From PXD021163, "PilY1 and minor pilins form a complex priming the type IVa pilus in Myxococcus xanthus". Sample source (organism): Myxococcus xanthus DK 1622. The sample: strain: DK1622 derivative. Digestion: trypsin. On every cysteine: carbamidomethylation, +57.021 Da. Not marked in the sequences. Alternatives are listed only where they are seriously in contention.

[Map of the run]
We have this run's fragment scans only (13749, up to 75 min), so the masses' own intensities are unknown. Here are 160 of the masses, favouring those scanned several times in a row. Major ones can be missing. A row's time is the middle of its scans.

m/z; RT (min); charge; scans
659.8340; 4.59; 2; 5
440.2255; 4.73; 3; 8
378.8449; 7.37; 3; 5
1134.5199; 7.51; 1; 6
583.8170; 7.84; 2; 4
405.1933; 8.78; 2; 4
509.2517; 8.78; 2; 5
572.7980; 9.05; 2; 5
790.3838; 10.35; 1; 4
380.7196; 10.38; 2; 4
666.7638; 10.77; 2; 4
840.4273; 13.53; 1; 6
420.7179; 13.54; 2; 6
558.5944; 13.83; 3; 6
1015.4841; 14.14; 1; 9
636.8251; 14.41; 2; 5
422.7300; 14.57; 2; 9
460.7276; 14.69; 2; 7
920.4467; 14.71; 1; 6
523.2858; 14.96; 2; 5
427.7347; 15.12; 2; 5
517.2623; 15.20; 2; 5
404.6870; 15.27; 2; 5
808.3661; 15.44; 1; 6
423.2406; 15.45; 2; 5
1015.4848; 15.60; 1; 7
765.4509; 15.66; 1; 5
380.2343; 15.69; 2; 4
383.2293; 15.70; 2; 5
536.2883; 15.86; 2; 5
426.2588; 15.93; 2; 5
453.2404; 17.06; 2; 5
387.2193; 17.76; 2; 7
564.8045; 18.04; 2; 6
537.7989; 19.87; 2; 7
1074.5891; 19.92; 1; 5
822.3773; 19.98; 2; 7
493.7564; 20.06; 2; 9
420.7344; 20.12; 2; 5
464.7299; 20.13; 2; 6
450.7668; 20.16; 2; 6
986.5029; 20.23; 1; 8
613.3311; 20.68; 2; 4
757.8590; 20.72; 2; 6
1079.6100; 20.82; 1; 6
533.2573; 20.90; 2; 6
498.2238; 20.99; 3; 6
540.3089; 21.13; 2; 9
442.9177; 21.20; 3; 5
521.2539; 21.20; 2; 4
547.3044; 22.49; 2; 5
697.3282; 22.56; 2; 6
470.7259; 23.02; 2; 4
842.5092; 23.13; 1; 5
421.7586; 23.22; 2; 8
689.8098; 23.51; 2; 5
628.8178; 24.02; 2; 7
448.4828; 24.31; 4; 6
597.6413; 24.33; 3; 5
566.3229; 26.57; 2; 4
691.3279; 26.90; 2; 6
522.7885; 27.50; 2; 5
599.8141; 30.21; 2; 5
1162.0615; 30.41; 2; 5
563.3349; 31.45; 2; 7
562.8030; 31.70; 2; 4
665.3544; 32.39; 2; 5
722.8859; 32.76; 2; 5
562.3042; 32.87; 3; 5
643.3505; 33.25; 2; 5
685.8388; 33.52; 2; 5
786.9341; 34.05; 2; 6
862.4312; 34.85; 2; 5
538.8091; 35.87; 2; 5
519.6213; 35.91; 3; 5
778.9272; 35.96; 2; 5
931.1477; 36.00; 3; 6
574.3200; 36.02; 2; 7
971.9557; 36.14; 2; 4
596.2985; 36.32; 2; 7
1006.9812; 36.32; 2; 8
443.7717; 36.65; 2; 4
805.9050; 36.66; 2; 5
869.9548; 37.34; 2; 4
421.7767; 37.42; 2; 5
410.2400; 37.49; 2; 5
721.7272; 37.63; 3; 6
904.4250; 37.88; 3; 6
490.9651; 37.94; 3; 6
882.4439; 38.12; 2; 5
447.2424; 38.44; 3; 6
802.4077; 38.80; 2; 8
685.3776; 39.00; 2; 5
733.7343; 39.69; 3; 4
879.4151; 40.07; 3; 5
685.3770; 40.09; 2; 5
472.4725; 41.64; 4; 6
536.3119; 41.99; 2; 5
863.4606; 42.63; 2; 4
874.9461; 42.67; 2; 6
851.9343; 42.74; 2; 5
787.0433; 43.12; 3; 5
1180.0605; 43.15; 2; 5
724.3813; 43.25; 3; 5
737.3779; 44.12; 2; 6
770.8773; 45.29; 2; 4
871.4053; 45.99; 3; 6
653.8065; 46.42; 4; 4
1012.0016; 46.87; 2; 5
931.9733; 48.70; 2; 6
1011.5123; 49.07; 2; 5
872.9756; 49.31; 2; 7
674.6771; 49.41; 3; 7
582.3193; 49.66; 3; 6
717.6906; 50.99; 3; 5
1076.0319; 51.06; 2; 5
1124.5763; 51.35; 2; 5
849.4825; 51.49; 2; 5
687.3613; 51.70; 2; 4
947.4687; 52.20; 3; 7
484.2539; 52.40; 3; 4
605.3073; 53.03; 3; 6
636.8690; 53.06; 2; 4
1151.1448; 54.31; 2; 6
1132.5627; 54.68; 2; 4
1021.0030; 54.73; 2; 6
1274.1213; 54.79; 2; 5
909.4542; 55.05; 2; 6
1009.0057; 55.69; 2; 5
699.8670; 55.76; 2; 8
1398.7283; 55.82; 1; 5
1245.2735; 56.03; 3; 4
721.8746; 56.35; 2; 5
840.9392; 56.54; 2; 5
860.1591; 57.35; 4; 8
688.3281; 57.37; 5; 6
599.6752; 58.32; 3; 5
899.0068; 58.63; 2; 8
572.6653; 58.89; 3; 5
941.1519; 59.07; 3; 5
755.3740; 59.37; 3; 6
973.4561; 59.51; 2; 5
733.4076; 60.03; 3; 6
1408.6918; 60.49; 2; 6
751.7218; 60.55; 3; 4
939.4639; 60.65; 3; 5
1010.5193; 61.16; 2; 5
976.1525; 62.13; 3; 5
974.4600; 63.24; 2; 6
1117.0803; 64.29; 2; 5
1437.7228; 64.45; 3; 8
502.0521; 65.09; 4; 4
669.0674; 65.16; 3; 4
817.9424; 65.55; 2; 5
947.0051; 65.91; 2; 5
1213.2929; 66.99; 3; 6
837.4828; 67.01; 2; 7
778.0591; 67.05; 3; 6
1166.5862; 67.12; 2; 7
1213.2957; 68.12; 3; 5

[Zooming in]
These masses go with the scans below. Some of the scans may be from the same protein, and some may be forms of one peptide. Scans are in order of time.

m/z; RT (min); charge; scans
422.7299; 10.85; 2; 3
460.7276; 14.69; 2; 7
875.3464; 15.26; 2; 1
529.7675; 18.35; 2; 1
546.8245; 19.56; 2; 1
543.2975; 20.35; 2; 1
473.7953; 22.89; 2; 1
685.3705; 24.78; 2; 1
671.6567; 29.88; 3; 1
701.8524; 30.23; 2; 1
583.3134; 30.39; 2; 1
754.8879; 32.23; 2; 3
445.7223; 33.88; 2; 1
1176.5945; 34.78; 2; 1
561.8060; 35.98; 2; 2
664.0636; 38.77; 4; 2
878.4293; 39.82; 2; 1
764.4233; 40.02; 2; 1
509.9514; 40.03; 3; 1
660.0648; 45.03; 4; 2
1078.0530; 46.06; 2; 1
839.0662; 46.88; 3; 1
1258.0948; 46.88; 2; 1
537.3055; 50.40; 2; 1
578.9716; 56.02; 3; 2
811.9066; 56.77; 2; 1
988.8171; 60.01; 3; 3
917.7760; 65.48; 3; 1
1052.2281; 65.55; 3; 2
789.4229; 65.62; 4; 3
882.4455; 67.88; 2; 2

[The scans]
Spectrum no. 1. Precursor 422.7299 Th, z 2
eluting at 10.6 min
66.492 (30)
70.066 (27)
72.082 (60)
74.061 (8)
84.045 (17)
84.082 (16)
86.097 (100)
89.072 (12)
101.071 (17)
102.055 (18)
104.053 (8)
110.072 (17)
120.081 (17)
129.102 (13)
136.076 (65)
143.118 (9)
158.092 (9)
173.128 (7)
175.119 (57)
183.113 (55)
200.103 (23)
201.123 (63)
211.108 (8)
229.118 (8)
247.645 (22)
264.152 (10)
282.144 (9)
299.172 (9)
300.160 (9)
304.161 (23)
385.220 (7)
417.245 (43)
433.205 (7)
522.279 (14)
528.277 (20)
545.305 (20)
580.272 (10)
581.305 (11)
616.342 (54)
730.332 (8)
Leading candidate: EVAQLER
Conf.: 0.99
Lower-ranked matches: nothing close
Source protein: Small ribosomal subunit protein uS2 (rpsB, Q1D1H9)
Explained peaks: 72.082 [imm V], 84.045 [imm E-H2O], 86.097 [imm L/I], 101.071 [imm Q], 102.055 [a1], 158.092 [y1-NH3], 175.119 [y1], 200.103 [internal-AQ], 201.123 [a2], 211.108 [b2-H2O], 229.118 [b2], 264.152 [y4-H2O^2+], 282.144 [b3-H2O], 299.172 [internal-VAQ], 304.161 [y2], 417.245 [y3], 528.277 [y4-NH3], 545.305 [y4], 616.342 [y5]

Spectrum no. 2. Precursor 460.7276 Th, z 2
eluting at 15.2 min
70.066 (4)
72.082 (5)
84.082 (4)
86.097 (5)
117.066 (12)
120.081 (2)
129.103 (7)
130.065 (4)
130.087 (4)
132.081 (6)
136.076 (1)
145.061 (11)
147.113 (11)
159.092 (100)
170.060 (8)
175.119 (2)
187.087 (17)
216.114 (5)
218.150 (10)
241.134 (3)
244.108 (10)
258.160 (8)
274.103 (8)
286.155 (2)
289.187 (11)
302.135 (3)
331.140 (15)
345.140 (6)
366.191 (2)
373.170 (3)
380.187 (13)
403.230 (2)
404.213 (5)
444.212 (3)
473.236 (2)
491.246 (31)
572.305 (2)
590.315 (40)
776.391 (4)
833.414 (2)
Leading candidate: SGWVSDAAK
Conf.: 0.99
Lower-ranked matches: nothing close
Source protein: Patatin-like phospholipase family protein (MXAN_4295, Q1D4F3)
Explained peaks: 72.082 [imm V], 84.082 [imm K-NH3], 117.066 [a2], 129.103 [y1-H2O], 130.087 [y1-NH3], 145.061 [b2], 147.113 [y1], 159.092 [imm W], 216.114 [internal-GW-CO], 218.150 [y2], 244.108 [internal-GW], 258.160 [internal-WV-CO], 274.103 [internal-SDA], 286.155 [internal-WV], 289.187 [y3], 302.135 [internal-VSD], 331.140 [b3], 345.140 [internal-SDAA], 373.170 [internal-VSDA], 380.187 [y7-NH3^2+], 404.213 [y4], 473.236 [y5-H2O], 491.246 [y5], 572.305 [y6-H2O], 590.315 [y6], 776.391 [y7], 833.414 [y8]

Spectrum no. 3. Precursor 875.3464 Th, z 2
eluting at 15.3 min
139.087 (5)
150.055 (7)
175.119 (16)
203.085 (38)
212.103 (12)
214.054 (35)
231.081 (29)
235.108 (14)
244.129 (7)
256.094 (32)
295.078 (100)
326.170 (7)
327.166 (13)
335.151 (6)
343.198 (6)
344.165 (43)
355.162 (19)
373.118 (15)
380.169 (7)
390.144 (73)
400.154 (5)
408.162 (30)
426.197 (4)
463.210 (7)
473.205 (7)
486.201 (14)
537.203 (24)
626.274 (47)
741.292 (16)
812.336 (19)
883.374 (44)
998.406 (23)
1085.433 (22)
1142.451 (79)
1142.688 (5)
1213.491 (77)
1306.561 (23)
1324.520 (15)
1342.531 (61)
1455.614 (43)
Leading candidate: M(ox)M(ox)LEAGSDAADYQCR
Conf.: 0.99
Lower-ranked matches: nothing close
Source protein: Patatin-like phospholipase family protein (MXAN_4295, Q1D4F3)
Explained peaks: 175.119 [y1], 231.081 [b2-CH4SO], 295.078 [b2], 335.151 [y2], 344.165 [b3-CH4SO], 380.169 [a3], 408.162 [b3], 463.210 [y3], 473.205 [b4-CH4SO], 537.203 [b4], 626.274 [y4], 741.292 [y5], 812.336 [y6], 883.374 [y7], 998.406 [y8], 1085.433 [y9], 1142.451 [y10], 1213.491 [y11], 1324.520 [y12-H2O], 1342.531 [y12], 1455.614 [y13]

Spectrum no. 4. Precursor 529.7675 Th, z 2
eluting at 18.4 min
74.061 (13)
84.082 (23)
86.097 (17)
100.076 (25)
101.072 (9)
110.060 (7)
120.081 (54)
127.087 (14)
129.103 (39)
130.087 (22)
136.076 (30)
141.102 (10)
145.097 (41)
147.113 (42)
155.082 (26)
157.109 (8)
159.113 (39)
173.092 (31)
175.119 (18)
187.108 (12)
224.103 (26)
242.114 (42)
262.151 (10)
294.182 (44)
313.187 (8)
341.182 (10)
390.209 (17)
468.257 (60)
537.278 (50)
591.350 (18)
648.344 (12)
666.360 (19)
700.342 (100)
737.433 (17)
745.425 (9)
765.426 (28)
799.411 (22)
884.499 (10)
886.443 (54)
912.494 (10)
Leading candidate: ATSVYFQSR
Conf.: 0.99
Lower-ranked matches: nothing close
Source protein: DUF192 domain-containing protein (MXAN_2045, Q1DAP9)
Explained peaks: 74.061 [imm T], 101.072 [imm Q], 120.081 [imm F], 136.076 [imm Y], 145.097 [a2], 155.082 [b2-H2O], 157.109 [y1-H2O], 159.113 [internal-SV-CO], 173.092 [b2], 175.119 [y1], 187.108 [internal-SV], 242.114 [b3-H2O], 262.151 [y2], 341.182 [b4-H2O], 390.209 [y3], 537.278 [y4], 700.342 [y5], 799.411 [y6], 886.443 [y7]

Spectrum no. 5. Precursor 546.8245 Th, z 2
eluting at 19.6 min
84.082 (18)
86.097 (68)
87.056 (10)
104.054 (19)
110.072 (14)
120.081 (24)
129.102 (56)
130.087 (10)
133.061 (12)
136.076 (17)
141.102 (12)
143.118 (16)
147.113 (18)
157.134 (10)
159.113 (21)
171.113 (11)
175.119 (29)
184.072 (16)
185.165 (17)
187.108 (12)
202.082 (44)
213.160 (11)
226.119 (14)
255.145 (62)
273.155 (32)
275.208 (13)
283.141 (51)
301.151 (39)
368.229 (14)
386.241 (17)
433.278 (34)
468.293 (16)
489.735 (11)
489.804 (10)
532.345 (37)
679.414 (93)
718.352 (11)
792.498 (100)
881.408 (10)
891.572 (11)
Leading candidate: GGSVLFVGTKK
Conf.: 0.99
Lower-ranked matches: nothing close
Source protein: Small ribosomal subunit protein uS2 (rpsB, Q1D1H9)
Explained peaks: 84.082 [imm K-NH3], 86.097 [imm L/I], 87.056 [a2], 120.081 [imm F], 129.102 [y1-H2O], 130.087 [y1-NH3], 147.113 [y1], 159.113 [internal-SV-CO], 184.072 [b3-H2O], 185.165 [internal-VL-CO], 187.108 [internal-SV], 202.082 [b3], 213.160 [internal-VL], 273.155 [a4], 275.208 [y2], 283.141 [b4-H2O], 301.151 [b4], 386.241 [internal-VGTK], 433.278 [y4], 489.804 [y9^2+], 532.345 [y5], 679.414 [y6], 792.498 [y7], 891.572 [y8]

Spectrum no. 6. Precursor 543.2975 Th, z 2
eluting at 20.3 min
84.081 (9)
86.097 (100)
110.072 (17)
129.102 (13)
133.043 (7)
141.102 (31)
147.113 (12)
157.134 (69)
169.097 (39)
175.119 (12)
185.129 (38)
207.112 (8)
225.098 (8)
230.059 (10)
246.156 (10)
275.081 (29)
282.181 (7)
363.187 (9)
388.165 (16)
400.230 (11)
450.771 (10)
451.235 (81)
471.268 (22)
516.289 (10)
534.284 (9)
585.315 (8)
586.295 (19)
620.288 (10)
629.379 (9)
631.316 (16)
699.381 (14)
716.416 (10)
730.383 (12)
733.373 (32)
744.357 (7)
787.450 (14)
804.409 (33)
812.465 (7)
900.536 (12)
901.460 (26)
Leading candidate: AIPALEQSEK
Conf.: 0.99
Lower-ranked matches: nothing close
Source protein: Tetratricopeptide repeat protein (MXAN_6891, Q1CX67)
Explained peaks: 84.081 [imm K-NH3], 86.097 [imm L/I], 129.102 [y1-H2O], 141.102 [internal-PA-CO], 147.113 [y1], 157.134 [a2], 169.097 [internal-PA], 185.129 [b2], 282.181 [b3], 363.187 [y3], 451.235 [y8^2+], 620.288 [y5], 733.373 [y6], 804.409 [y7], 901.460 [y8]

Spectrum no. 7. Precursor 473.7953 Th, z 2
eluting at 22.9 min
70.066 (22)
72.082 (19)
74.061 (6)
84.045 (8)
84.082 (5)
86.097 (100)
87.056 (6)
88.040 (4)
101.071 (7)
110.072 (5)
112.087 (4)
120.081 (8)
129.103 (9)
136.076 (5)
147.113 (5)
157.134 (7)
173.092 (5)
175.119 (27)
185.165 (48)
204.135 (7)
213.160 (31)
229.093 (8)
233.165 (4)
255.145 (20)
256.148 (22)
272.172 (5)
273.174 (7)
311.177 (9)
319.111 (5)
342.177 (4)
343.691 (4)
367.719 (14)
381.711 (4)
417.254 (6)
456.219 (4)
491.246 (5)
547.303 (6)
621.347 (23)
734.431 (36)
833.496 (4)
Leading candidate: IVLFGNKR
Conf.: 0.99
Lower-ranked matches: nothing close
Source protein: Conserved domain protein (MXAN_5024, Q1D2E4)
Explained peaks: 72.082 [imm V], 84.082 [imm K-NH3], 86.097 [imm L/I], 87.056 [imm N], 112.087 [imm R-NH3], 120.081 [imm F], 175.119 [y1], 185.165 [a2], 213.160 [b2], 311.177 [y5^2+], 367.719 [y6^2+], 417.254 [y3], 621.347 [y5], 734.431 [y6], 833.496 [y7]

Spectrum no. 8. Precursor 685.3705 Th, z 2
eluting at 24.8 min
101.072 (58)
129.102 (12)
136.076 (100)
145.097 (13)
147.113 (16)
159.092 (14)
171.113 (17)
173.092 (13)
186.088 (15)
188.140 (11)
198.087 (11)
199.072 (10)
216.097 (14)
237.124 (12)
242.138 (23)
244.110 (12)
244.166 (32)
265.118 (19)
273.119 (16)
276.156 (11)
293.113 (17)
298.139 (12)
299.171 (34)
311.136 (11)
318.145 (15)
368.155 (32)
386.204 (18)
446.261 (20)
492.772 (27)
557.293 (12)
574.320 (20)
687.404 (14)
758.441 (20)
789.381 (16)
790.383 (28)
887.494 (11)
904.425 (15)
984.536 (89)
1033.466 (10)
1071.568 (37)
Leading candidate: LGQSPEAIQGIEK
Conf.: 0.99
Lower-ranked matches: nothing close
Source protein: DoxX family protein (MXAN_5520, Q1D110)
Explained peaks: 101.072 [imm Q], 129.102 [y1-H2O], 147.113 [y1], 171.113 [b2], 273.119 [internal-GQS], 276.156 [y2], 298.139 [internal-PEA], 299.171 [b3], 386.204 [b4], 446.261 [y4], 492.772 [y9^2+], 557.293 [y5-NH3], 574.320 [y5], 687.404 [y6], 758.441 [y7], 984.536 [y9], 1071.568 [y10]

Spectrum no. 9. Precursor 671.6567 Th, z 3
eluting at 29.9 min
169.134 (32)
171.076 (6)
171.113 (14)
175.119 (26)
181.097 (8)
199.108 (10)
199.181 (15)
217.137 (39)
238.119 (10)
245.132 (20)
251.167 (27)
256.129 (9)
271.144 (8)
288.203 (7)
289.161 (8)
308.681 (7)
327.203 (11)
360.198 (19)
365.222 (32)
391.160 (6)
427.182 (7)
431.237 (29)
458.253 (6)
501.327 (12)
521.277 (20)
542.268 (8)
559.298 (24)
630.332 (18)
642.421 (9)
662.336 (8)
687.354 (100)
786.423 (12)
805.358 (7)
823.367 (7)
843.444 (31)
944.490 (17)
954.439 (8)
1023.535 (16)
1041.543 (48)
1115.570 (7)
Leading candidate: IMTSGYTSMPTGVGAQAANR
Conf.: 0.99
Lower-ranked matches: nothing close
Source protein: Conserved domain protein (MXAN_5024, Q1D2E4)
Explained peaks: 171.113 [internal-PT-CO], 175.119 [y1], 181.097 [internal-PT-H2O], 199.108 [internal-PT], 217.137 [a2], 238.119 [internal-PTG-H2O], 245.132 [b2], 256.129 [internal-PTG], 289.161 [y2], 360.198 [y3], 431.237 [y4], 521.277 [y11^2+], 542.268 [y5-NH3], 559.298 [y5], 630.332 [y6], 687.354 [y7], 786.423 [y8], 823.367 [b8-H2O], 843.444 [y9], 944.490 [y10], 1023.535 [y11-H2O], 1041.543 [y11]

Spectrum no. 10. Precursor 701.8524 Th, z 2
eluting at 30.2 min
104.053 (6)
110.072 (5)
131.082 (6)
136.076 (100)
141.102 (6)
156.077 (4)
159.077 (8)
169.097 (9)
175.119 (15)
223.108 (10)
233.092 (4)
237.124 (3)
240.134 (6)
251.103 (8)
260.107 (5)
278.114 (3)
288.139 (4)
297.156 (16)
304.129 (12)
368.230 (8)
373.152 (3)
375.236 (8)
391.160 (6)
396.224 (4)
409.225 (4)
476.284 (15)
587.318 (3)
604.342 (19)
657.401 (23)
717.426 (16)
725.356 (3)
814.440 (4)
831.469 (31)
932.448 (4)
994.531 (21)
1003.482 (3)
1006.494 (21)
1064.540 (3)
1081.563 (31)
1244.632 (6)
Leading candidate: GTYSYNLQTSLR
Conf.: 0.99
Lower-ranked matches: nothing close
Source protein: Outer membrane beta-barrel domain-containing protein (MXAN_1329, Q1DCN7)
Explained peaks: 131.082 [a2], 136.076 [imm Y], 159.077 [b2], 175.119 [y1], 223.108 [internal-YS-CO], 233.092 [internal-YS-H2O], 251.103 [internal-YS], 278.114 [internal-YN], 304.129 [b3-H2O], 375.236 [y3], 391.160 [b4-H2O], 476.284 [y4], 587.318 [y5-NH3], 604.342 [y5], 717.426 [y6], 814.440 [y7-NH3], 831.469 [y7], 994.531 [y8], 1064.540 [y9-NH3], 1081.563 [y9], 1244.632 [y10]

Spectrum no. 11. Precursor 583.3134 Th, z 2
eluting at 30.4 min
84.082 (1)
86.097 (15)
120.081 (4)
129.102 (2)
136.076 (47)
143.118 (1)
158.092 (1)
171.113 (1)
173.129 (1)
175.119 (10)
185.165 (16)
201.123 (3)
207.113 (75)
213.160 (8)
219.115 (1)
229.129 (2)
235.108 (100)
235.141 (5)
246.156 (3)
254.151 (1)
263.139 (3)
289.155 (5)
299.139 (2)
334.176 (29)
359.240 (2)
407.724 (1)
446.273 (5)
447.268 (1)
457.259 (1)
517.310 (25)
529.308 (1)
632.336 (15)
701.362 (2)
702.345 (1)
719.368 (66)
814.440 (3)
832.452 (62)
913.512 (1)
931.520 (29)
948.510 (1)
Leading candidate: AYVLSDASLAR
Conf.: 0.99
Lower-ranked matches: nothing close
Source protein: Tetratricopeptide repeat protein (MXAN_6891, Q1CX67)
Explained peaks: 86.097 [imm L/I], 136.076 [imm Y], 158.092 [y1-NH3], 173.129 [internal-LS-CO], 175.119 [y1], 185.165 [internal-VL-CO], 201.123 [internal-LS], 207.113 [a2], 213.160 [internal-VL], 229.129 [y2-NH3], 235.108 [b2], 246.156 [y2], 263.139 [internal-YV], 334.176 [b3], 359.240 [y3], 407.724 [y8-H2O^2+], 446.273 [y4], 457.259 [y9-H2O^2+], 517.310 [y5], 632.336 [y6], 701.362 [y7-H2O], 702.345 [b7-H2O], 719.368 [y7], 814.440 [y8-H2O], 832.452 [y8], 913.512 [y9-H2O], 931.520 [y9]

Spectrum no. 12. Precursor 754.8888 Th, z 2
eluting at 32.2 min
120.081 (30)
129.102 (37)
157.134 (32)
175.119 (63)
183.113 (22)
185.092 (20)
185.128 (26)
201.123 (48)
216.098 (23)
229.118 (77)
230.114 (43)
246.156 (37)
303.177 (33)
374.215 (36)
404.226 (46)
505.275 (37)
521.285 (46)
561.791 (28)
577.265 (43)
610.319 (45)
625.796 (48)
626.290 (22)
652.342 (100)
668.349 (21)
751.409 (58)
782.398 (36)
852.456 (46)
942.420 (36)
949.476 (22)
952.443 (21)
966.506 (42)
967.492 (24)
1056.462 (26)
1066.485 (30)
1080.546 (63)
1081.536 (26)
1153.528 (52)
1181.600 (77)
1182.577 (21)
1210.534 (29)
Leading candidate: LDVTNNTVFTGATR
Conf.: 0.99
Lower-ranked matches: nothing close
Source protein: Outer membrane beta-barrel domain-containing protein (MXAN_1329, Q1DCN7)
Explained peaks: 120.081 [imm F], 175.119 [y1], 201.123 [a2], 216.098 [internal-TN], 229.118 [b2], 230.114 [internal-TGA], 404.226 [y4], 505.275 [y5], 652.342 [y6], 751.409 [y7], 852.456 [y8], 949.476 [y9-NH3], 966.506 [y9], 1080.546 [y10], 1181.600 [y11]

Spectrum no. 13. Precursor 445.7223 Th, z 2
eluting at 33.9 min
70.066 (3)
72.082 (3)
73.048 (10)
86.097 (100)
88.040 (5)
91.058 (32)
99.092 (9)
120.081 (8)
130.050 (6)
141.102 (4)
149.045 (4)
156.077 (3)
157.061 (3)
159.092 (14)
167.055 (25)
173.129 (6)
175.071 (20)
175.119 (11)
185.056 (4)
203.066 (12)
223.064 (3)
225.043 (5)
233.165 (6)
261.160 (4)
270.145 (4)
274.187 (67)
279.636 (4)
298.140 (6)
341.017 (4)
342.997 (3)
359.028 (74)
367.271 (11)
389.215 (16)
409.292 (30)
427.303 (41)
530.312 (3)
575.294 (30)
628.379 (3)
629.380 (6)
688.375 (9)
Leading candidate: DSLWDVR
Conf.: 0.99
Lower-ranked matches: nothing close
Source protein: Conserved domain protein (MXAN_5024, Q1D2E4)
Explained peaks: 72.082 [imm V], 86.097 [imm L/I], 88.040 [a1], 159.092 [imm W], 175.071 [a2], 175.119 [y1], 185.056 [b2-H2O], 203.066 [b2], 274.187 [y2], 279.636 [y4-NH3^2+], 298.140 [b3-H2O], 389.215 [y3], 575.294 [y4], 688.375 [y5]

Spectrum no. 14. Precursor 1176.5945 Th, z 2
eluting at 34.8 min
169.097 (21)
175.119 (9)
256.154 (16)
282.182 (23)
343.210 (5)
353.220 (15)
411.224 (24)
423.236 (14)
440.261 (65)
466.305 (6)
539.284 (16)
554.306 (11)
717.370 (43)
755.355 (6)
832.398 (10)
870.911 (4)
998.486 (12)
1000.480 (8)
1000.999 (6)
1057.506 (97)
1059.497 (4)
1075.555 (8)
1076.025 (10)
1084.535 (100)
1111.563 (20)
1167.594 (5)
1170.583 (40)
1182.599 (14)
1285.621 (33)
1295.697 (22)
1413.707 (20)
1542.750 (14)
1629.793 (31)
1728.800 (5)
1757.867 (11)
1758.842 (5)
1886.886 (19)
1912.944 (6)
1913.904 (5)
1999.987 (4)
Compared with scan 6, this peptide measures about 1266.59 Da heavier. The peaks in common include scan 6's b3. Moved by the same mass, divided by the ion's charge: that scan's y1 to 1413.707 (y12 here), y3 to 1629.793 (y14 here), y5 to 1886.886 (y16 here), y6 to 1999.987 (y17 here), y8^2+ to 1084.535 (y19^2+ here).
Leading candidate: AIPALEQSEKDLPQDYNPPAR
Conf.: 0.99
Lower-ranked matches: nothing close
Source protein: Tetratricopeptide repeat protein (MXAN_6891, Q1CX67)
Explained peaks: 169.097 [internal-PA], 175.119 [y1], 282.182 [b3], 343.210 [y3], 353.220 [b4], 411.224 [internal-PALE], 423.236 [y4-NH3], 440.261 [y4], 466.305 [b5], 539.284 [internal-PALEQ], 554.306 [y5], 717.370 [y6], 832.398 [y7], 870.911 [y15-NH3^2+], 1000.480 [y17^2+], 1057.506 [y9], 1076.025 [y19-NH3^2+], 1084.535 [y19^2+], 1167.594 [parent-H2O^2+], 1170.583 [y10], 1182.599 [b11], 1285.621 [y11], 1295.697 [b12], 1413.707 [y12], 1542.750 [y13], 1629.793 [y14], 1757.867 [y15], 1886.886 [y16], 1912.944 [b17], 1999.987 [y17]

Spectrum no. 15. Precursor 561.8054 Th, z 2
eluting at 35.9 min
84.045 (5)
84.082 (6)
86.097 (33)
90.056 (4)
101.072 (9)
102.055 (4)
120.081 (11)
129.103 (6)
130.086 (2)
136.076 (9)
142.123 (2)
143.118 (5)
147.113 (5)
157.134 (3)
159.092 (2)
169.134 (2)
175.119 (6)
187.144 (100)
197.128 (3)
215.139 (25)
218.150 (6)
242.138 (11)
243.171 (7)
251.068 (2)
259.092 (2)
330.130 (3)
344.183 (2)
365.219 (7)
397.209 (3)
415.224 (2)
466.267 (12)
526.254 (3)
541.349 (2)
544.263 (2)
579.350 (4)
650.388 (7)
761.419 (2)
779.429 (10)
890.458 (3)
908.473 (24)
Leading candidate: TLEEAITFAK
Conf.: 0.99
Lower-ranked matches: nothing close
Source protein: Tetratricopeptide repeat protein (MXAN_6891, Q1CX67)
Explained peaks: 84.045 [imm E-H2O], 84.082 [imm K-NH3], 86.097 [imm L/I], 102.055 [imm E], 120.081 [imm F], 129.103 [y1-H2O], 130.086 [y1-NH3], 147.113 [y1], 187.144 [a2], 197.128 [b2-H2O], 215.139 [b2], 218.150 [y2], 259.092 [internal-EE], 330.130 [internal-EEA], 344.183 [b3], 365.219 [y3], 466.267 [y4], 526.254 [b5-H2O], 544.263 [b5], 579.350 [y5], 650.388 [y6], 761.419 [y7-H2O], 779.429 [y7], 890.458 [y8-H2O], 908.473 [y8]

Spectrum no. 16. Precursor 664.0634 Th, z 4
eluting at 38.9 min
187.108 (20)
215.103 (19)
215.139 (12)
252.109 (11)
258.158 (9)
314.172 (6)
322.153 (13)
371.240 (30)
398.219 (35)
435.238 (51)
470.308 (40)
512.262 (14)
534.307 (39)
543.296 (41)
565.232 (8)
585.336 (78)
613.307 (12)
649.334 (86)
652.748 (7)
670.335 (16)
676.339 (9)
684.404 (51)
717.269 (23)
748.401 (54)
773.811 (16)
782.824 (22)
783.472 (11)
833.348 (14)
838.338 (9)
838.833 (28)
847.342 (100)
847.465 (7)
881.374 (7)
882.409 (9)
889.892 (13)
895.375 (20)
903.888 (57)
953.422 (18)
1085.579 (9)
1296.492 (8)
Leading candidate: IFHNTGPDNDSDHNELVVDVLM(ox)R
Conf.: 0.99
Lower-ranked matches: nothing close
Source protein: Patatin-like phospholipase family protein (MXAN_4295, Q1D4F3)
Explained peaks: 187.108 [internal-VD-CO], 215.103 [internal-VD], 252.109 [internal-HN], 258.158 [y2-CH4SO], 314.172 [internal-VVD], 322.153 [y2], 371.240 [y3-CH4SO], 398.219 [b3], 435.238 [y3], 470.308 [y4-CH4SO], 512.262 [b4], 534.307 [y4], 565.232 [b15^3+], 585.336 [y5-CH4SO], 613.307 [b5], 649.334 [y5], 670.335 [b6], 684.404 [y6-CH4SO], 748.401 [y6], 773.811 [b14-H2O^2+], 782.824 [b14^2+], 783.472 [y7-CH4SO], 838.338 [b15-H2O^2+], 838.833 [b15-NH3^2+], 847.342 [b15^2+], 847.465 [y7], 882.409 [b8], 895.375 [b16-NH3^2+], 903.888 [b16^2+], 953.422 [b17^2+]

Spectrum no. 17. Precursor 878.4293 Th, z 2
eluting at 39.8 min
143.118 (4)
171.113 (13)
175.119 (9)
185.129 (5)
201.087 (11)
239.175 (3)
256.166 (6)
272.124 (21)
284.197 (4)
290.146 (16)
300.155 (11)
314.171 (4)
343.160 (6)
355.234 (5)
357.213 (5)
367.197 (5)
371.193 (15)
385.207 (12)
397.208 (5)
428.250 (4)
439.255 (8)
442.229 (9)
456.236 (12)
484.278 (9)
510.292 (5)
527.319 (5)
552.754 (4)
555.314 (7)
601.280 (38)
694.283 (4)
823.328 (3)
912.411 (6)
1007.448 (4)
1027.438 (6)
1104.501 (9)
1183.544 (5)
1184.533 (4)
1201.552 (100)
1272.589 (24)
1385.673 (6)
Leading candidate: VAEALAPPAIEMSADDR
Conf.: 0.99
Lower-ranked matches: nothing close
Source protein: Tetratricopeptide repeat protein (MXAN_6891, Q1CX67)
Explained peaks: 143.118 [a2], 171.113 [b2], 175.119 [y1], 185.129 [internal-AL], 201.087 [internal-AE], 256.166 [internal-ALA], 272.124 [internal-AEA], 290.146 [y2], 300.155 [b3], 314.171 [internal-EAL], 371.193 [b4], 385.207 [internal-AEAL], 484.278 [b5], 527.319 [a6], 552.754 [y10^2+], 555.314 [b6], 601.280 [y11^2+], 694.283 [y6], 823.328 [y7], 1007.448 [y9], 1104.501 [y10], 1183.544 [y11-H2O], 1184.533 [y11-NH3], 1201.552 [y11], 1272.589 [y12], 1385.673 [y13]

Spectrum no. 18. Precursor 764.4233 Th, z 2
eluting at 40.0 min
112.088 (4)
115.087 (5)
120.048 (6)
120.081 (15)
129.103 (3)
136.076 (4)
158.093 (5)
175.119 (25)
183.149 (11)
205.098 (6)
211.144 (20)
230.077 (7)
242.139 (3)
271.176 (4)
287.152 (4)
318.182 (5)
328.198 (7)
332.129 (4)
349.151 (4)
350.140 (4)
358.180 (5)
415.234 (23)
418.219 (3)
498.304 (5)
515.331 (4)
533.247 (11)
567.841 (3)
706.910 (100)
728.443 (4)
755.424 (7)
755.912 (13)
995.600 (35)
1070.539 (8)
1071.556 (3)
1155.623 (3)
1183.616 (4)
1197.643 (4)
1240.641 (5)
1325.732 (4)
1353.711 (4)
Leading candidate: DGGFRPAVNVGLGLR
Conf.: 0.99
Lower-ranked matches: nothing close
Source protein: Outer membrane beta-barrel domain-containing protein (MXAN_1329, Q1DCN7)
Explained peaks: 112.088 [imm R-NH3], 120.081 [imm F], 158.093 [y1-NH3], 175.119 [y1], 205.098 [internal-GF], 230.077 [b3], 271.176 [y2-NH3], 328.198 [y3-NH3], 418.219 [internal-GGFR], 498.304 [y10^2+], 515.331 [y5], 533.247 [b5], 567.841 [y11-NH3^2+], 706.910 [y14^2+], 728.443 [y7], 755.424 [parent-H2O^2+], 755.912 [parent-NH3^2+], 995.600 [y10], 1070.539 [b11], 1155.623 [a12], 1183.616 [b12], 1240.641 [b13]

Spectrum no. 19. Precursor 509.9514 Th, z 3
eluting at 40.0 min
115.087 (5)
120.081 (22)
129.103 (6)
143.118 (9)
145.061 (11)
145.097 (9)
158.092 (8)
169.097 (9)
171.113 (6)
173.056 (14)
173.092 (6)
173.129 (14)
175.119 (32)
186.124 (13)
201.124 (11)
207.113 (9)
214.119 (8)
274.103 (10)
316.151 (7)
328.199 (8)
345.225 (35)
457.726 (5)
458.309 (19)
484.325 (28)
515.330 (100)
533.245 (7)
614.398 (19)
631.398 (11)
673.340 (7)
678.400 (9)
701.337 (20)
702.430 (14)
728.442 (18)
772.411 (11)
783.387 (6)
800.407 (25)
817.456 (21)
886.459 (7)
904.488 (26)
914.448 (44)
Same neutral mass as scan 18, in a different charge state and at about the same time. Recurring here: scan 18's b5, y1, y5 and y7.
Leading candidate: DGGFRPAVNVGLGLR
Conf.: 0.99
Lower-ranked matches: nothing close
Source protein: Outer membrane beta-barrel domain-containing protein (MXAN_1329, Q1DCN7)
Explained peaks: 120.081 [imm F], 143.118 [internal-AV-CO], 145.061 [a2], 158.092 [y1-NH3], 169.097 [internal-PA], 171.113 [internal-AV], 173.056 [b2], 175.119 [y1], 186.124 [internal-VN-CO], 214.119 [internal-VN], 328.199 [y3-NH3], 345.225 [y3], 457.726 [b9^2+], 458.309 [y4], 515.330 [y5], 533.245 [b5], 614.398 [y6], 673.340 [a7], 678.400 [y13^2+], 701.337 [b7], 728.442 [y7], 772.411 [a8], 800.407 [b8], 886.459 [a9], 914.448 [b9]

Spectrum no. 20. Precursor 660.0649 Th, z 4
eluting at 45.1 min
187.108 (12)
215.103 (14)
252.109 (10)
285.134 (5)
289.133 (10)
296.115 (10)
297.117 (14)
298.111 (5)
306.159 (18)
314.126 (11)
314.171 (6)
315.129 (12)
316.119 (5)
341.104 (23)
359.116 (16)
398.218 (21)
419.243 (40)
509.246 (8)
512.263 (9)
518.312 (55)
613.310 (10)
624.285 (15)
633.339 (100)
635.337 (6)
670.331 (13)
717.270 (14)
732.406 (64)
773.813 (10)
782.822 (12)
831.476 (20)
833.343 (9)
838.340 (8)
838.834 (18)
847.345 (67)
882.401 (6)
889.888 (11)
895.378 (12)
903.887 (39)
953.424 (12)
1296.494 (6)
Relative to scan 16, this peptide measures about 15.99 Da lighter. Shared peaks include that scan's b3, b4, b5, b6, b14^2+, b15^2+, b16^2+ and b17^2+. Moved by the same mass: scan 16's y2 to 306.159, y3 to 419.243, y4 to 518.312, y5 to 633.339, y6 to 732.406.
Leading candidate: IFHNTGPDNDSDHNELVVDVLMR
Conf.: 0.99
Lower-ranked matches: nothing close
Source protein: Patatin-like phospholipase family protein (MXAN_4295, Q1D4F3)
Explained peaks: 187.108 [internal-VD-CO], 215.103 [internal-VD], 252.109 [internal-HN], 285.134 [internal-FH], 289.133 [y2-NH3], 306.159 [y2], 314.171 [internal-VVD], 398.218 [b3], 419.243 [y3], 512.263 [b4], 518.312 [y4], 613.310 [b5], 624.285 [y16^3+], 633.339 [y5], 670.331 [b6], 732.406 [y6], 773.813 [b14-H2O^2+], 782.822 [b14^2+], 831.476 [y7], 838.340 [b15-H2O^2+], 838.834 [b15-NH3^2+], 847.345 [b15^2+], 895.378 [b16-NH3^2+], 903.887 [b16^2+], 953.424 [b17^2+]

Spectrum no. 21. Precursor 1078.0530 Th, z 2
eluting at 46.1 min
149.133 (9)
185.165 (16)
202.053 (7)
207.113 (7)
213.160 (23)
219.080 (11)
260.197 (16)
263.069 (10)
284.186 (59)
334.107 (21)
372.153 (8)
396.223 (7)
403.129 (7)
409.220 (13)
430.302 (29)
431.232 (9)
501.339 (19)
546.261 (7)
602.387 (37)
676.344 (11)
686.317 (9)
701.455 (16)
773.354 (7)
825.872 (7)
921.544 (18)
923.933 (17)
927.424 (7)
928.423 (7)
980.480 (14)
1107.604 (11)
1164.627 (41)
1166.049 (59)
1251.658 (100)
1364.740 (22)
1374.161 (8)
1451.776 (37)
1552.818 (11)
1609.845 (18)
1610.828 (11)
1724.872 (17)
Leading candidate: VLAM(ox)DGTSISGGEGYVTAGLLK
Conf.: 0.99
Lower-ranked matches: nothing close
Source protein: Patatin-like phospholipase family protein (MXAN_4295, Q1D4F3)
Explained peaks: 185.165 [a2], 213.160 [b2], 219.080 [internal-AM(ox)], 260.197 [y2], 263.069 [internal-M(ox)D], 334.107 [internal-AM(ox)D], 430.302 [y4], 431.232 [b4], 501.339 [y5], 546.261 [b5], 602.387 [y6], 686.317 [b7-H2O], 701.455 [y7], 773.354 [b8-H2O], 921.544 [y9], 1107.604 [y11], 1164.627 [y12], 1251.658 [y13], 1364.740 [y14], 1451.776 [y15], 1552.818 [y16], 1609.845 [y17], 1724.872 [y18]

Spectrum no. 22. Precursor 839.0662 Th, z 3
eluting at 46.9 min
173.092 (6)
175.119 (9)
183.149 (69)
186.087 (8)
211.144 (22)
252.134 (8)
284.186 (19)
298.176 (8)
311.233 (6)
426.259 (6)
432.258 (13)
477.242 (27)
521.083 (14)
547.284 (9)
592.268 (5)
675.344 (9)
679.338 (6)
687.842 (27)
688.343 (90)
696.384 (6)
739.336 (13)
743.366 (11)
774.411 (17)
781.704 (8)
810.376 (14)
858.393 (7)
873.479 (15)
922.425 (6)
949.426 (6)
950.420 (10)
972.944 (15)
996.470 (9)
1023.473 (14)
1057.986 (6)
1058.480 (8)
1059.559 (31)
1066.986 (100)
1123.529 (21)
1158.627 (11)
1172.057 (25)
Leading candidate: ATPISTTENDRFWSVAFDSTNR
Conf.: 0.99
Lower-ranked matches: nothing close
Source protein: Conserved domain protein (MXAN_5024, Q1D2E4)
Explained peaks: 173.092 [b2], 175.119 [y1], 183.149 [internal-PI-CO], 211.144 [internal-PI], 252.134 [b3-H2O], 298.176 [internal-PIS], 477.242 [y4], 592.268 [y5], 739.336 [y6], 743.366 [y12^2+], 781.704 [y20^3+], 810.376 [y7], 922.425 [y15^2+], 972.944 [y16^2+], 996.470 [y9], 1023.473 [y17^2+], 1057.986 [y18-H2O^2+], 1058.480 [y18-NH3^2+], 1066.986 [y18^2+], 1123.529 [y19^2+], 1172.057 [y20^2+]
Likely also present: GQEGFVWVVQDGTVR/2 at m/z 838.92, with 186.087 [b2], 432.258 [y4], 547.284 [y5], 675.344 [y6], 774.411 [y7], 873.479 [y8], 1059.559 [y9], 1158.627 [y10]

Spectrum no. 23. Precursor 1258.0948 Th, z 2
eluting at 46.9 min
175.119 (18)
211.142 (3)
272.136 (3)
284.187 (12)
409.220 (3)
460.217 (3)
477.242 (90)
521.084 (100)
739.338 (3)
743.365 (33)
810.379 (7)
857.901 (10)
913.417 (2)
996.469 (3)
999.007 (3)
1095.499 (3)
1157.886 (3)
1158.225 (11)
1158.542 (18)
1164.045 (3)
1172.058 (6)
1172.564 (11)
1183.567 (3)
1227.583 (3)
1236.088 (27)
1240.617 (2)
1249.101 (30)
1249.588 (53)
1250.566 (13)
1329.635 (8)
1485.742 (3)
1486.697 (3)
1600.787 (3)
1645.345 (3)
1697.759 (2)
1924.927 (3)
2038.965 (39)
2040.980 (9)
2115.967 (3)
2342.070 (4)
The same neutral mass as scan 22, at another charge and at about the same time. Recurring here: that scan's y1, y4, y6, y7, y9, y12^2+ and y20^2+.
Leading candidate: ATPISTTENDRFWSVAFDSTNR
Conf.: 0.90
Lower-ranked matches: nothing close
Source protein: Conserved domain protein (MXAN_5024, Q1D2E4)
Explained peaks: 175.119 [y1], 211.142 [internal-PI], 272.136 [y2-NH3], 460.217 [y4-NH3], 477.242 [y4], 739.338 [y6], 743.365 [y12^2+], 810.379 [y7], 857.901 [y14^2+], 913.417 [y15-H2O^2+], 996.469 [y9], 1172.058 [y20^2+], 1172.564 [y20^2+ M+1], 1249.101 [parent-H2O^2+], 1249.588 [parent-NH3^2+], 1329.635 [y11], 1485.742 [y12], 1697.759 [y14-NH3], 2038.965 [b18], 2115.967 [y18-NH3]

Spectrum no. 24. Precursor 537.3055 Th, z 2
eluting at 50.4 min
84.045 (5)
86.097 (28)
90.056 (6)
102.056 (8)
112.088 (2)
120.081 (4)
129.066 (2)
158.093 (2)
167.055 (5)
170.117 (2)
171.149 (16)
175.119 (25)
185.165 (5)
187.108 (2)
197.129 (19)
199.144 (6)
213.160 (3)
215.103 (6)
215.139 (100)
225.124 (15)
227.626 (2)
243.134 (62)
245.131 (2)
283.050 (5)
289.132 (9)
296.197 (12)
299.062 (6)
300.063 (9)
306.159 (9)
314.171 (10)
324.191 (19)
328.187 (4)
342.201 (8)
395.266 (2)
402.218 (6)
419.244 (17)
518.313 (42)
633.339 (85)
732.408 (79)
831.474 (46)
Against scan 20, the neutral mass is about 1563.63 Da lighter. Shared peaks include scan 20's y2, y3, y4, y5, y6 and y7.
Leading candidate: ELVVDVLMR
Conf.: 0.99
Lower-ranked matches: nothing close
Source protein: Patatin-like phospholipase family protein (MXAN_4295, Q1D4F3)
Explained peaks: 84.045 [imm E-H2O], 86.097 [imm L/I], 102.056 [a1], 112.088 [imm R-NH3], 158.093 [y1-NH3], 171.149 [internal-VV-CO], 175.119 [y1], 185.165 [internal-LV-CO], 187.108 [internal-VD-CO], 199.144 [internal-VV], 213.160 [internal-LV], 215.103 [internal-VD], 215.139 [a2], 225.124 [b2-H2O], 243.134 [b2], 245.131 [internal-LM], 289.132 [y2-NH3], 306.159 [y2], 314.171 [internal-VVD], 324.191 [b3-H2O], 328.187 [internal-DVL], 342.201 [b3], 402.218 [y3-NH3], 419.244 [y3], 518.313 [y4], 633.339 [y5], 732.408 [y6], 831.474 [y7]

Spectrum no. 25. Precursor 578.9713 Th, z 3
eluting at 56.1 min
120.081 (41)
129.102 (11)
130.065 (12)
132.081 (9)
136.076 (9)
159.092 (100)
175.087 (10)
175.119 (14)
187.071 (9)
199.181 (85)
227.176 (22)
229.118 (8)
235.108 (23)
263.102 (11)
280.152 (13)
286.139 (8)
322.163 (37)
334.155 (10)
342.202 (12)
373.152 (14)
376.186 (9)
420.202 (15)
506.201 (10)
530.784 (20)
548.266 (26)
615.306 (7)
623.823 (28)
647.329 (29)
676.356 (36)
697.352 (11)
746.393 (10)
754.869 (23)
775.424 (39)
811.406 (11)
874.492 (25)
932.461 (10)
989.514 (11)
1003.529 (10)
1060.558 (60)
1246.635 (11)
Leading candidate: ILDFWGEVVQMNRK
Conf.: 0.99
Lower-ranked matches: nothing close
Source protein: Patatin-like phospholipase family protein (MXAN_4295, Q1D4F3)
Explained peaks: 120.081 [imm F], 129.102 [y1-H2O], 159.092 [imm W], 187.071 [internal-GE], 199.181 [a2], 227.176 [b2], 229.118 [internal-LD], 235.108 [internal-DF-CO], 263.102 [internal-DF], 286.139 [internal-GEV], 334.155 [internal-FW], 342.202 [b3], 373.152 [internal-WGE], 376.186 [internal-LDF], 506.201 [internal-DFWG], 530.784 [y9^2+], 615.306 [y10-NH3^2+], 623.823 [y10^2+], 676.356 [y5], 697.352 [y11^2+], 754.869 [y12^2+], 775.424 [y6], 811.406 [y13^2+], 874.492 [y7], 1003.529 [y8], 1060.558 [y9], 1246.635 [y10]

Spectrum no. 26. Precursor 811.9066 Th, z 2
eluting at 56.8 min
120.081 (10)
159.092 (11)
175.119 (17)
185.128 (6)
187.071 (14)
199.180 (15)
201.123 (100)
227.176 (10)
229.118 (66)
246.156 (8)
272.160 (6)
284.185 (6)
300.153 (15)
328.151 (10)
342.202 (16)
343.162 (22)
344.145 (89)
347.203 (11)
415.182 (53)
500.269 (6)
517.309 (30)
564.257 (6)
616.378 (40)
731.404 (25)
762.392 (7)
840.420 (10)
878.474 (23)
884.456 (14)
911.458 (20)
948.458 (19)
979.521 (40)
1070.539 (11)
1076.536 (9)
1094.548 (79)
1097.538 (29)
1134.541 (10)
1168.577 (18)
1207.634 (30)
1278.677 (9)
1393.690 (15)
Relative to scan 25, this peptide measures about 112.09 Da lighter. The peaks in common include that scan's b2 and b3. Moved by the same mass: that scan's y5 to 564.257 (y4 here), y7 to 762.392 (y6 here), y9 to 948.458 (y8 here), y10 to 1134.541 (y9 here).
Leading candidate: ILDFWGEVVQM(ox)NR
Conf.: 0.90
Lower-ranked matches: nothing close
Source protein: Patatin-like phospholipase family protein (MXAN_4295, Q1D4F3)
Explained peaks: 120.081 [imm F], 159.092 [imm W], 175.119 [y1], 199.180 [a2], 227.176 [b2], 342.202 [b3], 564.257 [y4], 762.392 [y6], 884.456 [y8-CH4SO], 948.458 [y8], 1070.539 [y9-CH4SO], 1134.541 [y9]
Likely also present: DIDALDTFDVGLTAR/2 at m/z 811.41, with 229.118 [b2], 246.156 [y2], 344.145 [b3], 347.203 [y3], 415.182 [b4], 517.309 [y5], 616.378 [y6], 731.404 [y7], 878.474 [y8], 979.521 [y9], 1094.548 [y10], 1207.634 [y11], 1278.677 [y12], 1393.690 [y13]

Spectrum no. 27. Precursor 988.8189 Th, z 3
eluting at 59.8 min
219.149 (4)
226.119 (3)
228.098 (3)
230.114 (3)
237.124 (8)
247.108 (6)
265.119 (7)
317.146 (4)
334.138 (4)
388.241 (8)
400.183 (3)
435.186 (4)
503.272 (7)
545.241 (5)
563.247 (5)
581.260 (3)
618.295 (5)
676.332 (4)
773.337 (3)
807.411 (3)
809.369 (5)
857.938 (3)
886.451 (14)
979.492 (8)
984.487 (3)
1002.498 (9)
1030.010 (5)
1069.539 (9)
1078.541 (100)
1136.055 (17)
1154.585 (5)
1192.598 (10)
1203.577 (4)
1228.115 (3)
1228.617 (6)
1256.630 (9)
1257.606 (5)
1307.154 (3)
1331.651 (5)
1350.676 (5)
Leading candidate: YTSTGALDPTWGTGGAVVLDLVGDDDRGR
Conf.: 0.99
Lower-ranked matches: nothing close
Source protein: Conserved domain protein (MXAN_5024, Q1D2E4)
Explained peaks: 230.114 [internal-TGA], 237.124 [a2], 247.108 [b2-H2O], 265.119 [b2], 317.146 [internal-STGA], 334.138 [b3-H2O], 388.241 [y3], 435.186 [b4-H2O], 503.272 [y4], 563.247 [b6-H2O], 581.260 [b6], 618.295 [y5], 676.332 [b7-H2O], 807.411 [y16^2+], 809.369 [b8], 857.938 [y17^2+], 886.451 [y18^2+], 979.492 [y19^2+], 984.487 [y9-H2O], 1002.498 [y9], 1030.010 [y20^2+], 1069.539 [y21-H2O^2+], 1078.541 [y21^2+], 1136.055 [y22^2+], 1192.598 [y23^2+], 1228.115 [y24^2+], 1228.617 [y24^2+ M+1], 1256.630 [y25^2+], 1307.154 [y26^2+], 1350.676 [y27^2+]

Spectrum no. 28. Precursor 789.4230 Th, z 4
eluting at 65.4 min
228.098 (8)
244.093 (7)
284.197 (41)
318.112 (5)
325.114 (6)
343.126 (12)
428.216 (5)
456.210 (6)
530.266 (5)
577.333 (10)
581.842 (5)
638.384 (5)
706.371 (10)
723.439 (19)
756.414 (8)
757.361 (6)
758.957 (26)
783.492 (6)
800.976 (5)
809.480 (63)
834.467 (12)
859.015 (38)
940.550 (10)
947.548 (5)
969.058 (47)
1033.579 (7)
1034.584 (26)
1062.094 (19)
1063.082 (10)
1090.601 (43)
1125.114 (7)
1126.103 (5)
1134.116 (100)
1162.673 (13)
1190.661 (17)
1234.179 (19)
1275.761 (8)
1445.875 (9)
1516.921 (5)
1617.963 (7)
Leading candidate: VLAMDGTSISGGEGYVTAGLLKSLKETLTSR
Conf.: 0.99
Lower-ranked matches: nothing close
Source protein: Patatin-like phospholipase family protein (MXAN_4295, Q1D4F3)
Explained peaks: 244.093 [internal-GGE], 284.197 [b3], 318.112 [internal-AMD], 530.266 [b5], 577.333 [y5], 581.842 [y10^2+], 638.384 [y11^2+], 706.371 [y6], 723.439 [y13^2+], 756.414 [y22^3+], 757.361 [b8-H2O], 758.957 [y14^2+], 800.976 [y15-NH3^2+], 809.480 [y15^2+], 834.467 [y7], 859.015 [y16^2+], 940.550 [y17^2+], 947.548 [y8], 969.058 [y18^2+], 1033.579 [y19^2+], 1034.584 [y9], 1062.094 [y20^2+], 1090.601 [y21^2+], 1125.114 [y22-H2O^2+], 1134.116 [y22^2+], 1162.673 [y10], 1190.661 [y23^2+], 1234.179 [y24^2+], 1275.761 [y11], 1445.875 [y13], 1516.921 [y14], 1617.963 [y15]

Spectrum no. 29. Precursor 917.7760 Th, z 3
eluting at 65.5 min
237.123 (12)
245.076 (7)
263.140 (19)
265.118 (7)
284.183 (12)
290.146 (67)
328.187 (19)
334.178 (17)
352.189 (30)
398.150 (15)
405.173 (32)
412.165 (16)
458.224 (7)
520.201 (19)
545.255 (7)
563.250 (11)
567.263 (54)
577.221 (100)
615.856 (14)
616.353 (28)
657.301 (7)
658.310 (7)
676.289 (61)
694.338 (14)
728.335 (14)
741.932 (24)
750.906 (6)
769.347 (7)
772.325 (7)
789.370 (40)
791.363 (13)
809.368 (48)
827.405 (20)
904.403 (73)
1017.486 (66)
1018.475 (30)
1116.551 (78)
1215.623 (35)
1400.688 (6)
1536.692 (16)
Compared with scan 27, this peptide measures about 213.13 Da lighter. Recurring here: scan 27's b2 and b8. Moved by the same mass: scan 27's y4 to 290.146 (y2 here), y5 to 405.173 (y3 here), y9 to 789.370 (y7 here).
Leading candidate: YTSTGALDPTWGTGGAVVLDLVGDDDR
Conf.: 0.99
Lower-ranked matches: nothing close
Source protein: Conserved domain protein (MXAN_5024, Q1D2E4)
Explained peaks: 237.123 [a2], 265.118 [b2], 290.146 [y2], 328.187 [internal-VLD], 405.173 [y3], 520.201 [y4], 563.250 [b6-H2O], 577.221 [y5], 676.289 [y6], 694.338 [b7], 789.370 [y7], 791.363 [b8-H2O], 809.368 [b8], 904.403 [y8], 1017.486 [y9], 1116.551 [y10], 1215.623 [y11], 1400.688 [y14], 1536.692 [b16]

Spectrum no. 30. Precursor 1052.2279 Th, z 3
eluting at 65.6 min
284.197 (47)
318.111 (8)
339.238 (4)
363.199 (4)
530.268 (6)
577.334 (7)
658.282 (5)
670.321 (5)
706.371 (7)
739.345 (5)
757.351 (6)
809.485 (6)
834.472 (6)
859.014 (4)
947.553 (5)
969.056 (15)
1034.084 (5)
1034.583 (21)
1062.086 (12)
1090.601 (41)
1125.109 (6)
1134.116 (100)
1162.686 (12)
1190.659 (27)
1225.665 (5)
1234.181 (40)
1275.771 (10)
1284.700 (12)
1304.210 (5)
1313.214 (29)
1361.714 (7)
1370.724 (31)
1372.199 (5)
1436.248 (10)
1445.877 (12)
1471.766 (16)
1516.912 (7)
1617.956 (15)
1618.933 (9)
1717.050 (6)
Same neutral mass as scan 28, in a different charge state and at about the same time. Recurring here: that scan's y15^2+, y16^2+, y18^2+, y20^2+, y21^2+, y22^2+, y23^2+ and y24^2+.
Leading candidate: VLAMDGTSISGGEGYVTAGLLKSLKETLTSR
Conf.: 0.99
Lower-ranked matches: nothing close
Source protein: Patatin-like phospholipase family protein (MXAN_4295, Q1D4F3)
Explained peaks: 284.197 [b3], 318.111 [internal-AMD], 363.199 [y3], 530.268 [b5], 577.334 [y5], 670.321 [b7-H2O], 706.371 [y6], 757.351 [b8-H2O], 809.485 [y15^2+], 834.472 [y7], 859.014 [y16^2+], 947.553 [y8], 969.056 [y18^2+], 1034.583 [y9], 1062.086 [y20^2+], 1090.601 [y21^2+], 1125.109 [y22-H2O^2+], 1134.116 [y22^2+], 1162.686 [y10], 1190.659 [y23^2+], 1225.665 [y24-NH3^2+], 1234.181 [y24^2+], 1275.771 [y11], 1284.700 [y25^2+], 1304.210 [y26-H2O^2+], 1313.214 [y26^2+], 1361.714 [y27-H2O^2+], 1370.724 [y27^2+], 1436.248 [y28^2+], 1445.877 [y13], 1471.766 [y29^2+], 1516.912 [y14], 1617.956 [y15], 1717.050 [y16]

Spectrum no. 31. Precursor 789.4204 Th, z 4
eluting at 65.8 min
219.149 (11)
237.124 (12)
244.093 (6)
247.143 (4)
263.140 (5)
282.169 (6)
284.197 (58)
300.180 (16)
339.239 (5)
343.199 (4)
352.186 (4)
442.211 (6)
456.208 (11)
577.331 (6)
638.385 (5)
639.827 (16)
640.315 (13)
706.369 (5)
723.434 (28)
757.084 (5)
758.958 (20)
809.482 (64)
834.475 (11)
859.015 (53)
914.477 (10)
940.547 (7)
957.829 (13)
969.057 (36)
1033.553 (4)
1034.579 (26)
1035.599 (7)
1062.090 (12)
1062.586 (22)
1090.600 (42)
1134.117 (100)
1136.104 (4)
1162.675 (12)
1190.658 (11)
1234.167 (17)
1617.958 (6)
The same neutral mass as scan 30, at another charge and at about the same time. The peaks in common include scan 30's y15^2+, y16^2+, y18^2+, y20^2+, y21^2+, y22^2+, y23^2+ and y24^2+.
Leading candidate: VLAMDGTSISGGEGYVTAGLLKSLKETLTSR
Conf.: 0.99
Lower-ranked matches: nothing close
Source protein: Patatin-like phospholipase family protein (MXAN_4295, Q1D4F3)
Explained peaks: 244.093 [internal-GGE], 263.140 [internal-YV], 284.197 [b3], 343.199 [internal-TAGL], 577.331 [y5], 638.385 [y11^2+], 706.369 [y6], 723.434 [y13^2+], 758.958 [y14^2+], 809.482 [y15^2+], 834.475 [y7], 859.015 [y16^2+], 940.547 [y17^2+], 957.829 [y28^3+], 969.057 [y18^2+], 1034.579 [y9], 1062.090 [y20^2+], 1062.586 [y20^2+ M+1], 1090.600 [y21^2+], 1134.117 [y22^2+], 1162.675 [y10], 1190.658 [y23^2+], 1234.167 [y24^2+], 1617.958 [y15]

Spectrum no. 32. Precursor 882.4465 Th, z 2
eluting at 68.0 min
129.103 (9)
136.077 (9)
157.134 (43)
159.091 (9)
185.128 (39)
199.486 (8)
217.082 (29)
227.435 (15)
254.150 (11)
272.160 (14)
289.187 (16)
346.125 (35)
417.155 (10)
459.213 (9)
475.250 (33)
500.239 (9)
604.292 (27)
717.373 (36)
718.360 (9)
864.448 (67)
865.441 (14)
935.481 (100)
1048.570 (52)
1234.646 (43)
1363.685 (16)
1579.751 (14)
Leading candidate: ALSEEWLAFLEGEAAK
Conf.: 0.99
Lower-ranked matches: nothing close
Source protein: Tetratricopeptide repeat protein (MXAN_6891, Q1CX67)
Explained peaks: 129.103 [y1-H2O], 157.134 [a2], 159.091 [imm W], 185.128 [b2], 217.082 [internal-SE], 254.150 [b3-H2O], 272.160 [b3], 289.187 [y3], 346.125 [internal-SEE], 475.250 [y5], 604.292 [y6], 717.373 [y7], 864.448 [y8], 935.481 [y9], 1048.570 [y10], 1234.646 [y11], 1363.685 [y12], 1579.751 [y14]

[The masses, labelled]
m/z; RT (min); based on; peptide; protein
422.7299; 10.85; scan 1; EVAQLER; rpsB
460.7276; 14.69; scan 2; SGWVSDAAK; Patatin-like phospholipase family protein (Q1D4F3)
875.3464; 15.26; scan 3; M(ox)M(ox)LEAGSDAADYQCR; Patatin-like phospholipase family protein (Q1D4F3)
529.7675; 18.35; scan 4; ATSVYFQSR; DUF192 domain-containing protein (Q1DAP9)
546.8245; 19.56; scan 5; GGSVLFVGTKK; rpsB
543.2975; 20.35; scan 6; AIPALEQSEK; Tetratricopeptide repeat protein (Q1CX67)
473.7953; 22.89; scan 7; IVLFGNKR; Conserved domain protein (Q1D2E4)
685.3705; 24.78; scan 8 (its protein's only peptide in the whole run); LGQSPEAIQGIEK; DoxX family protein (Q1D110) (rests on one peptide)
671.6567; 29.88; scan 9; IMTSGYTSMPTGVGAQAANR; Conserved domain protein (Q1D2E4)
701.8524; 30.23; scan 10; GTYSYNLQTSLR; Outer membrane beta-barrel domain-containing protein (Q1DCN7)
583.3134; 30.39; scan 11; AYVLSDASLAR; Tetratricopeptide repeat protein (Q1CX67)
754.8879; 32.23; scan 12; LDVTNNTVFTGATR; Outer membrane beta-barrel domain-containing protein (Q1DCN7)
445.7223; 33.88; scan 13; DSLWDVR; Conserved domain protein (Q1D2E4)
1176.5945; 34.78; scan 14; AIPALEQSEKDLPQDYNPPAR; Tetratricopeptide repeat protein (Q1CX67)
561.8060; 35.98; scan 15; TLEEAITFAK; Tetratricopeptide repeat protein (Q1CX67)
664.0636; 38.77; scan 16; IFHNTGPDNDSDHNELVVDVLM(ox)R; Patatin-like phospholipase family protein (Q1D4F3)
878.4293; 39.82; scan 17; VAEALAPPAIEMSADDR; Tetratricopeptide repeat protein (Q1CX67)
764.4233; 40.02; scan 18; DGGFRPAVNVGLGLR; Outer membrane beta-barrel domain-containing protein (Q1DCN7)
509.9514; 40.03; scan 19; DGGFRPAVNVGLGLR; Outer membrane beta-barrel domain-containing protein (Q1DCN7)
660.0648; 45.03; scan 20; IFHNTGPDNDSDHNELVVDVLMR; Patatin-like phospholipase family protein (Q1D4F3)
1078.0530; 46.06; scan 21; VLAM(ox)DGTSISGGEGYVTAGLLK; Patatin-like phospholipase family protein (Q1D4F3)
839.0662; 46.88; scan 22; ATPISTTENDRFWSVAFDSTNR; Conserved domain protein (Q1D2E4)
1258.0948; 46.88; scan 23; ATPISTTENDRFWSVAFDSTNR; Conserved domain protein (Q1D2E4)
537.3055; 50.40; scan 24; ELVVDVLMR; Patatin-like phospholipase family protein (Q1D4F3)
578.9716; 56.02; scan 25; ILDFWGEVVQMNRK; Patatin-like phospholipase family protein (Q1D4F3)
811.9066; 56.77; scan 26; ILDFWGEVVQM(ox)NR; Patatin-like phospholipase family protein (Q1D4F3)
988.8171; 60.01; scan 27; YTSTGALDPTWGTGGAVVLDLVGDDDRGR; Conserved domain protein (Q1D2E4)
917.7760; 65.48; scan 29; YTSTGALDPTWGTGGAVVLDLVGDDDR; Conserved domain protein (Q1D2E4)
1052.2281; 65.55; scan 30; VLAMDGTSISGGEGYVTAGLLKSLKETLTSR; Patatin-like phospholipase family protein (Q1D4F3)
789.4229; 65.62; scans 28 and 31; VLAMDGTSISGGEGYVTAGLLKSLKETLTSR; Patatin-like phospholipase family protein (Q1D4F3)
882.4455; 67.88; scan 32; ALSEEWLAFLEGEAAK; Tetratricopeptide repeat protein (Q1CX67)

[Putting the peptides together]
- Scans 1 and 5: 2 peptides of Small ribosomal subunit protein uS2 (rpsB, Q1D1H9). These scans cover residues 67-77 and 136-142 of its 312 residues.
- Scans 2, 3, 16, 20, 21, 24, 25, 26, 28, 30 and 31: 8 peptides of Patatin-like phospholipase family protein (MXAN_4295, Q1D4F3). These scans cover residues 5-35, 74-87, 152-174, 282-296 and 349-357 of its 359 residues.
- Scans 6, 11, 14, 15, 17 and 32: 6 peptides of Tetratricopeptide repeat protein (MXAN_6891, Q1CX67). These scans cover residues 73-83, 262-278, 300-315, 342-362 and 415-424 of its 451 residues.
- Scans 7, 9, 13, 22, 23, 27 and 29: 6 peptides of Conserved domain protein (MXAN_5024, Q1D2E4). These scans cover residues 100-106, 113-120, 177-196, 270-298 and 400-421 of its 493 residues.
- Scans 10, 12, 18 and 19: 3 peptides of Outer membrane beta-barrel domain-containing protein (MXAN_1329, Q1DCN7). These scans cover residues 115-126, 189-203 and 214-227 of its 246 residues.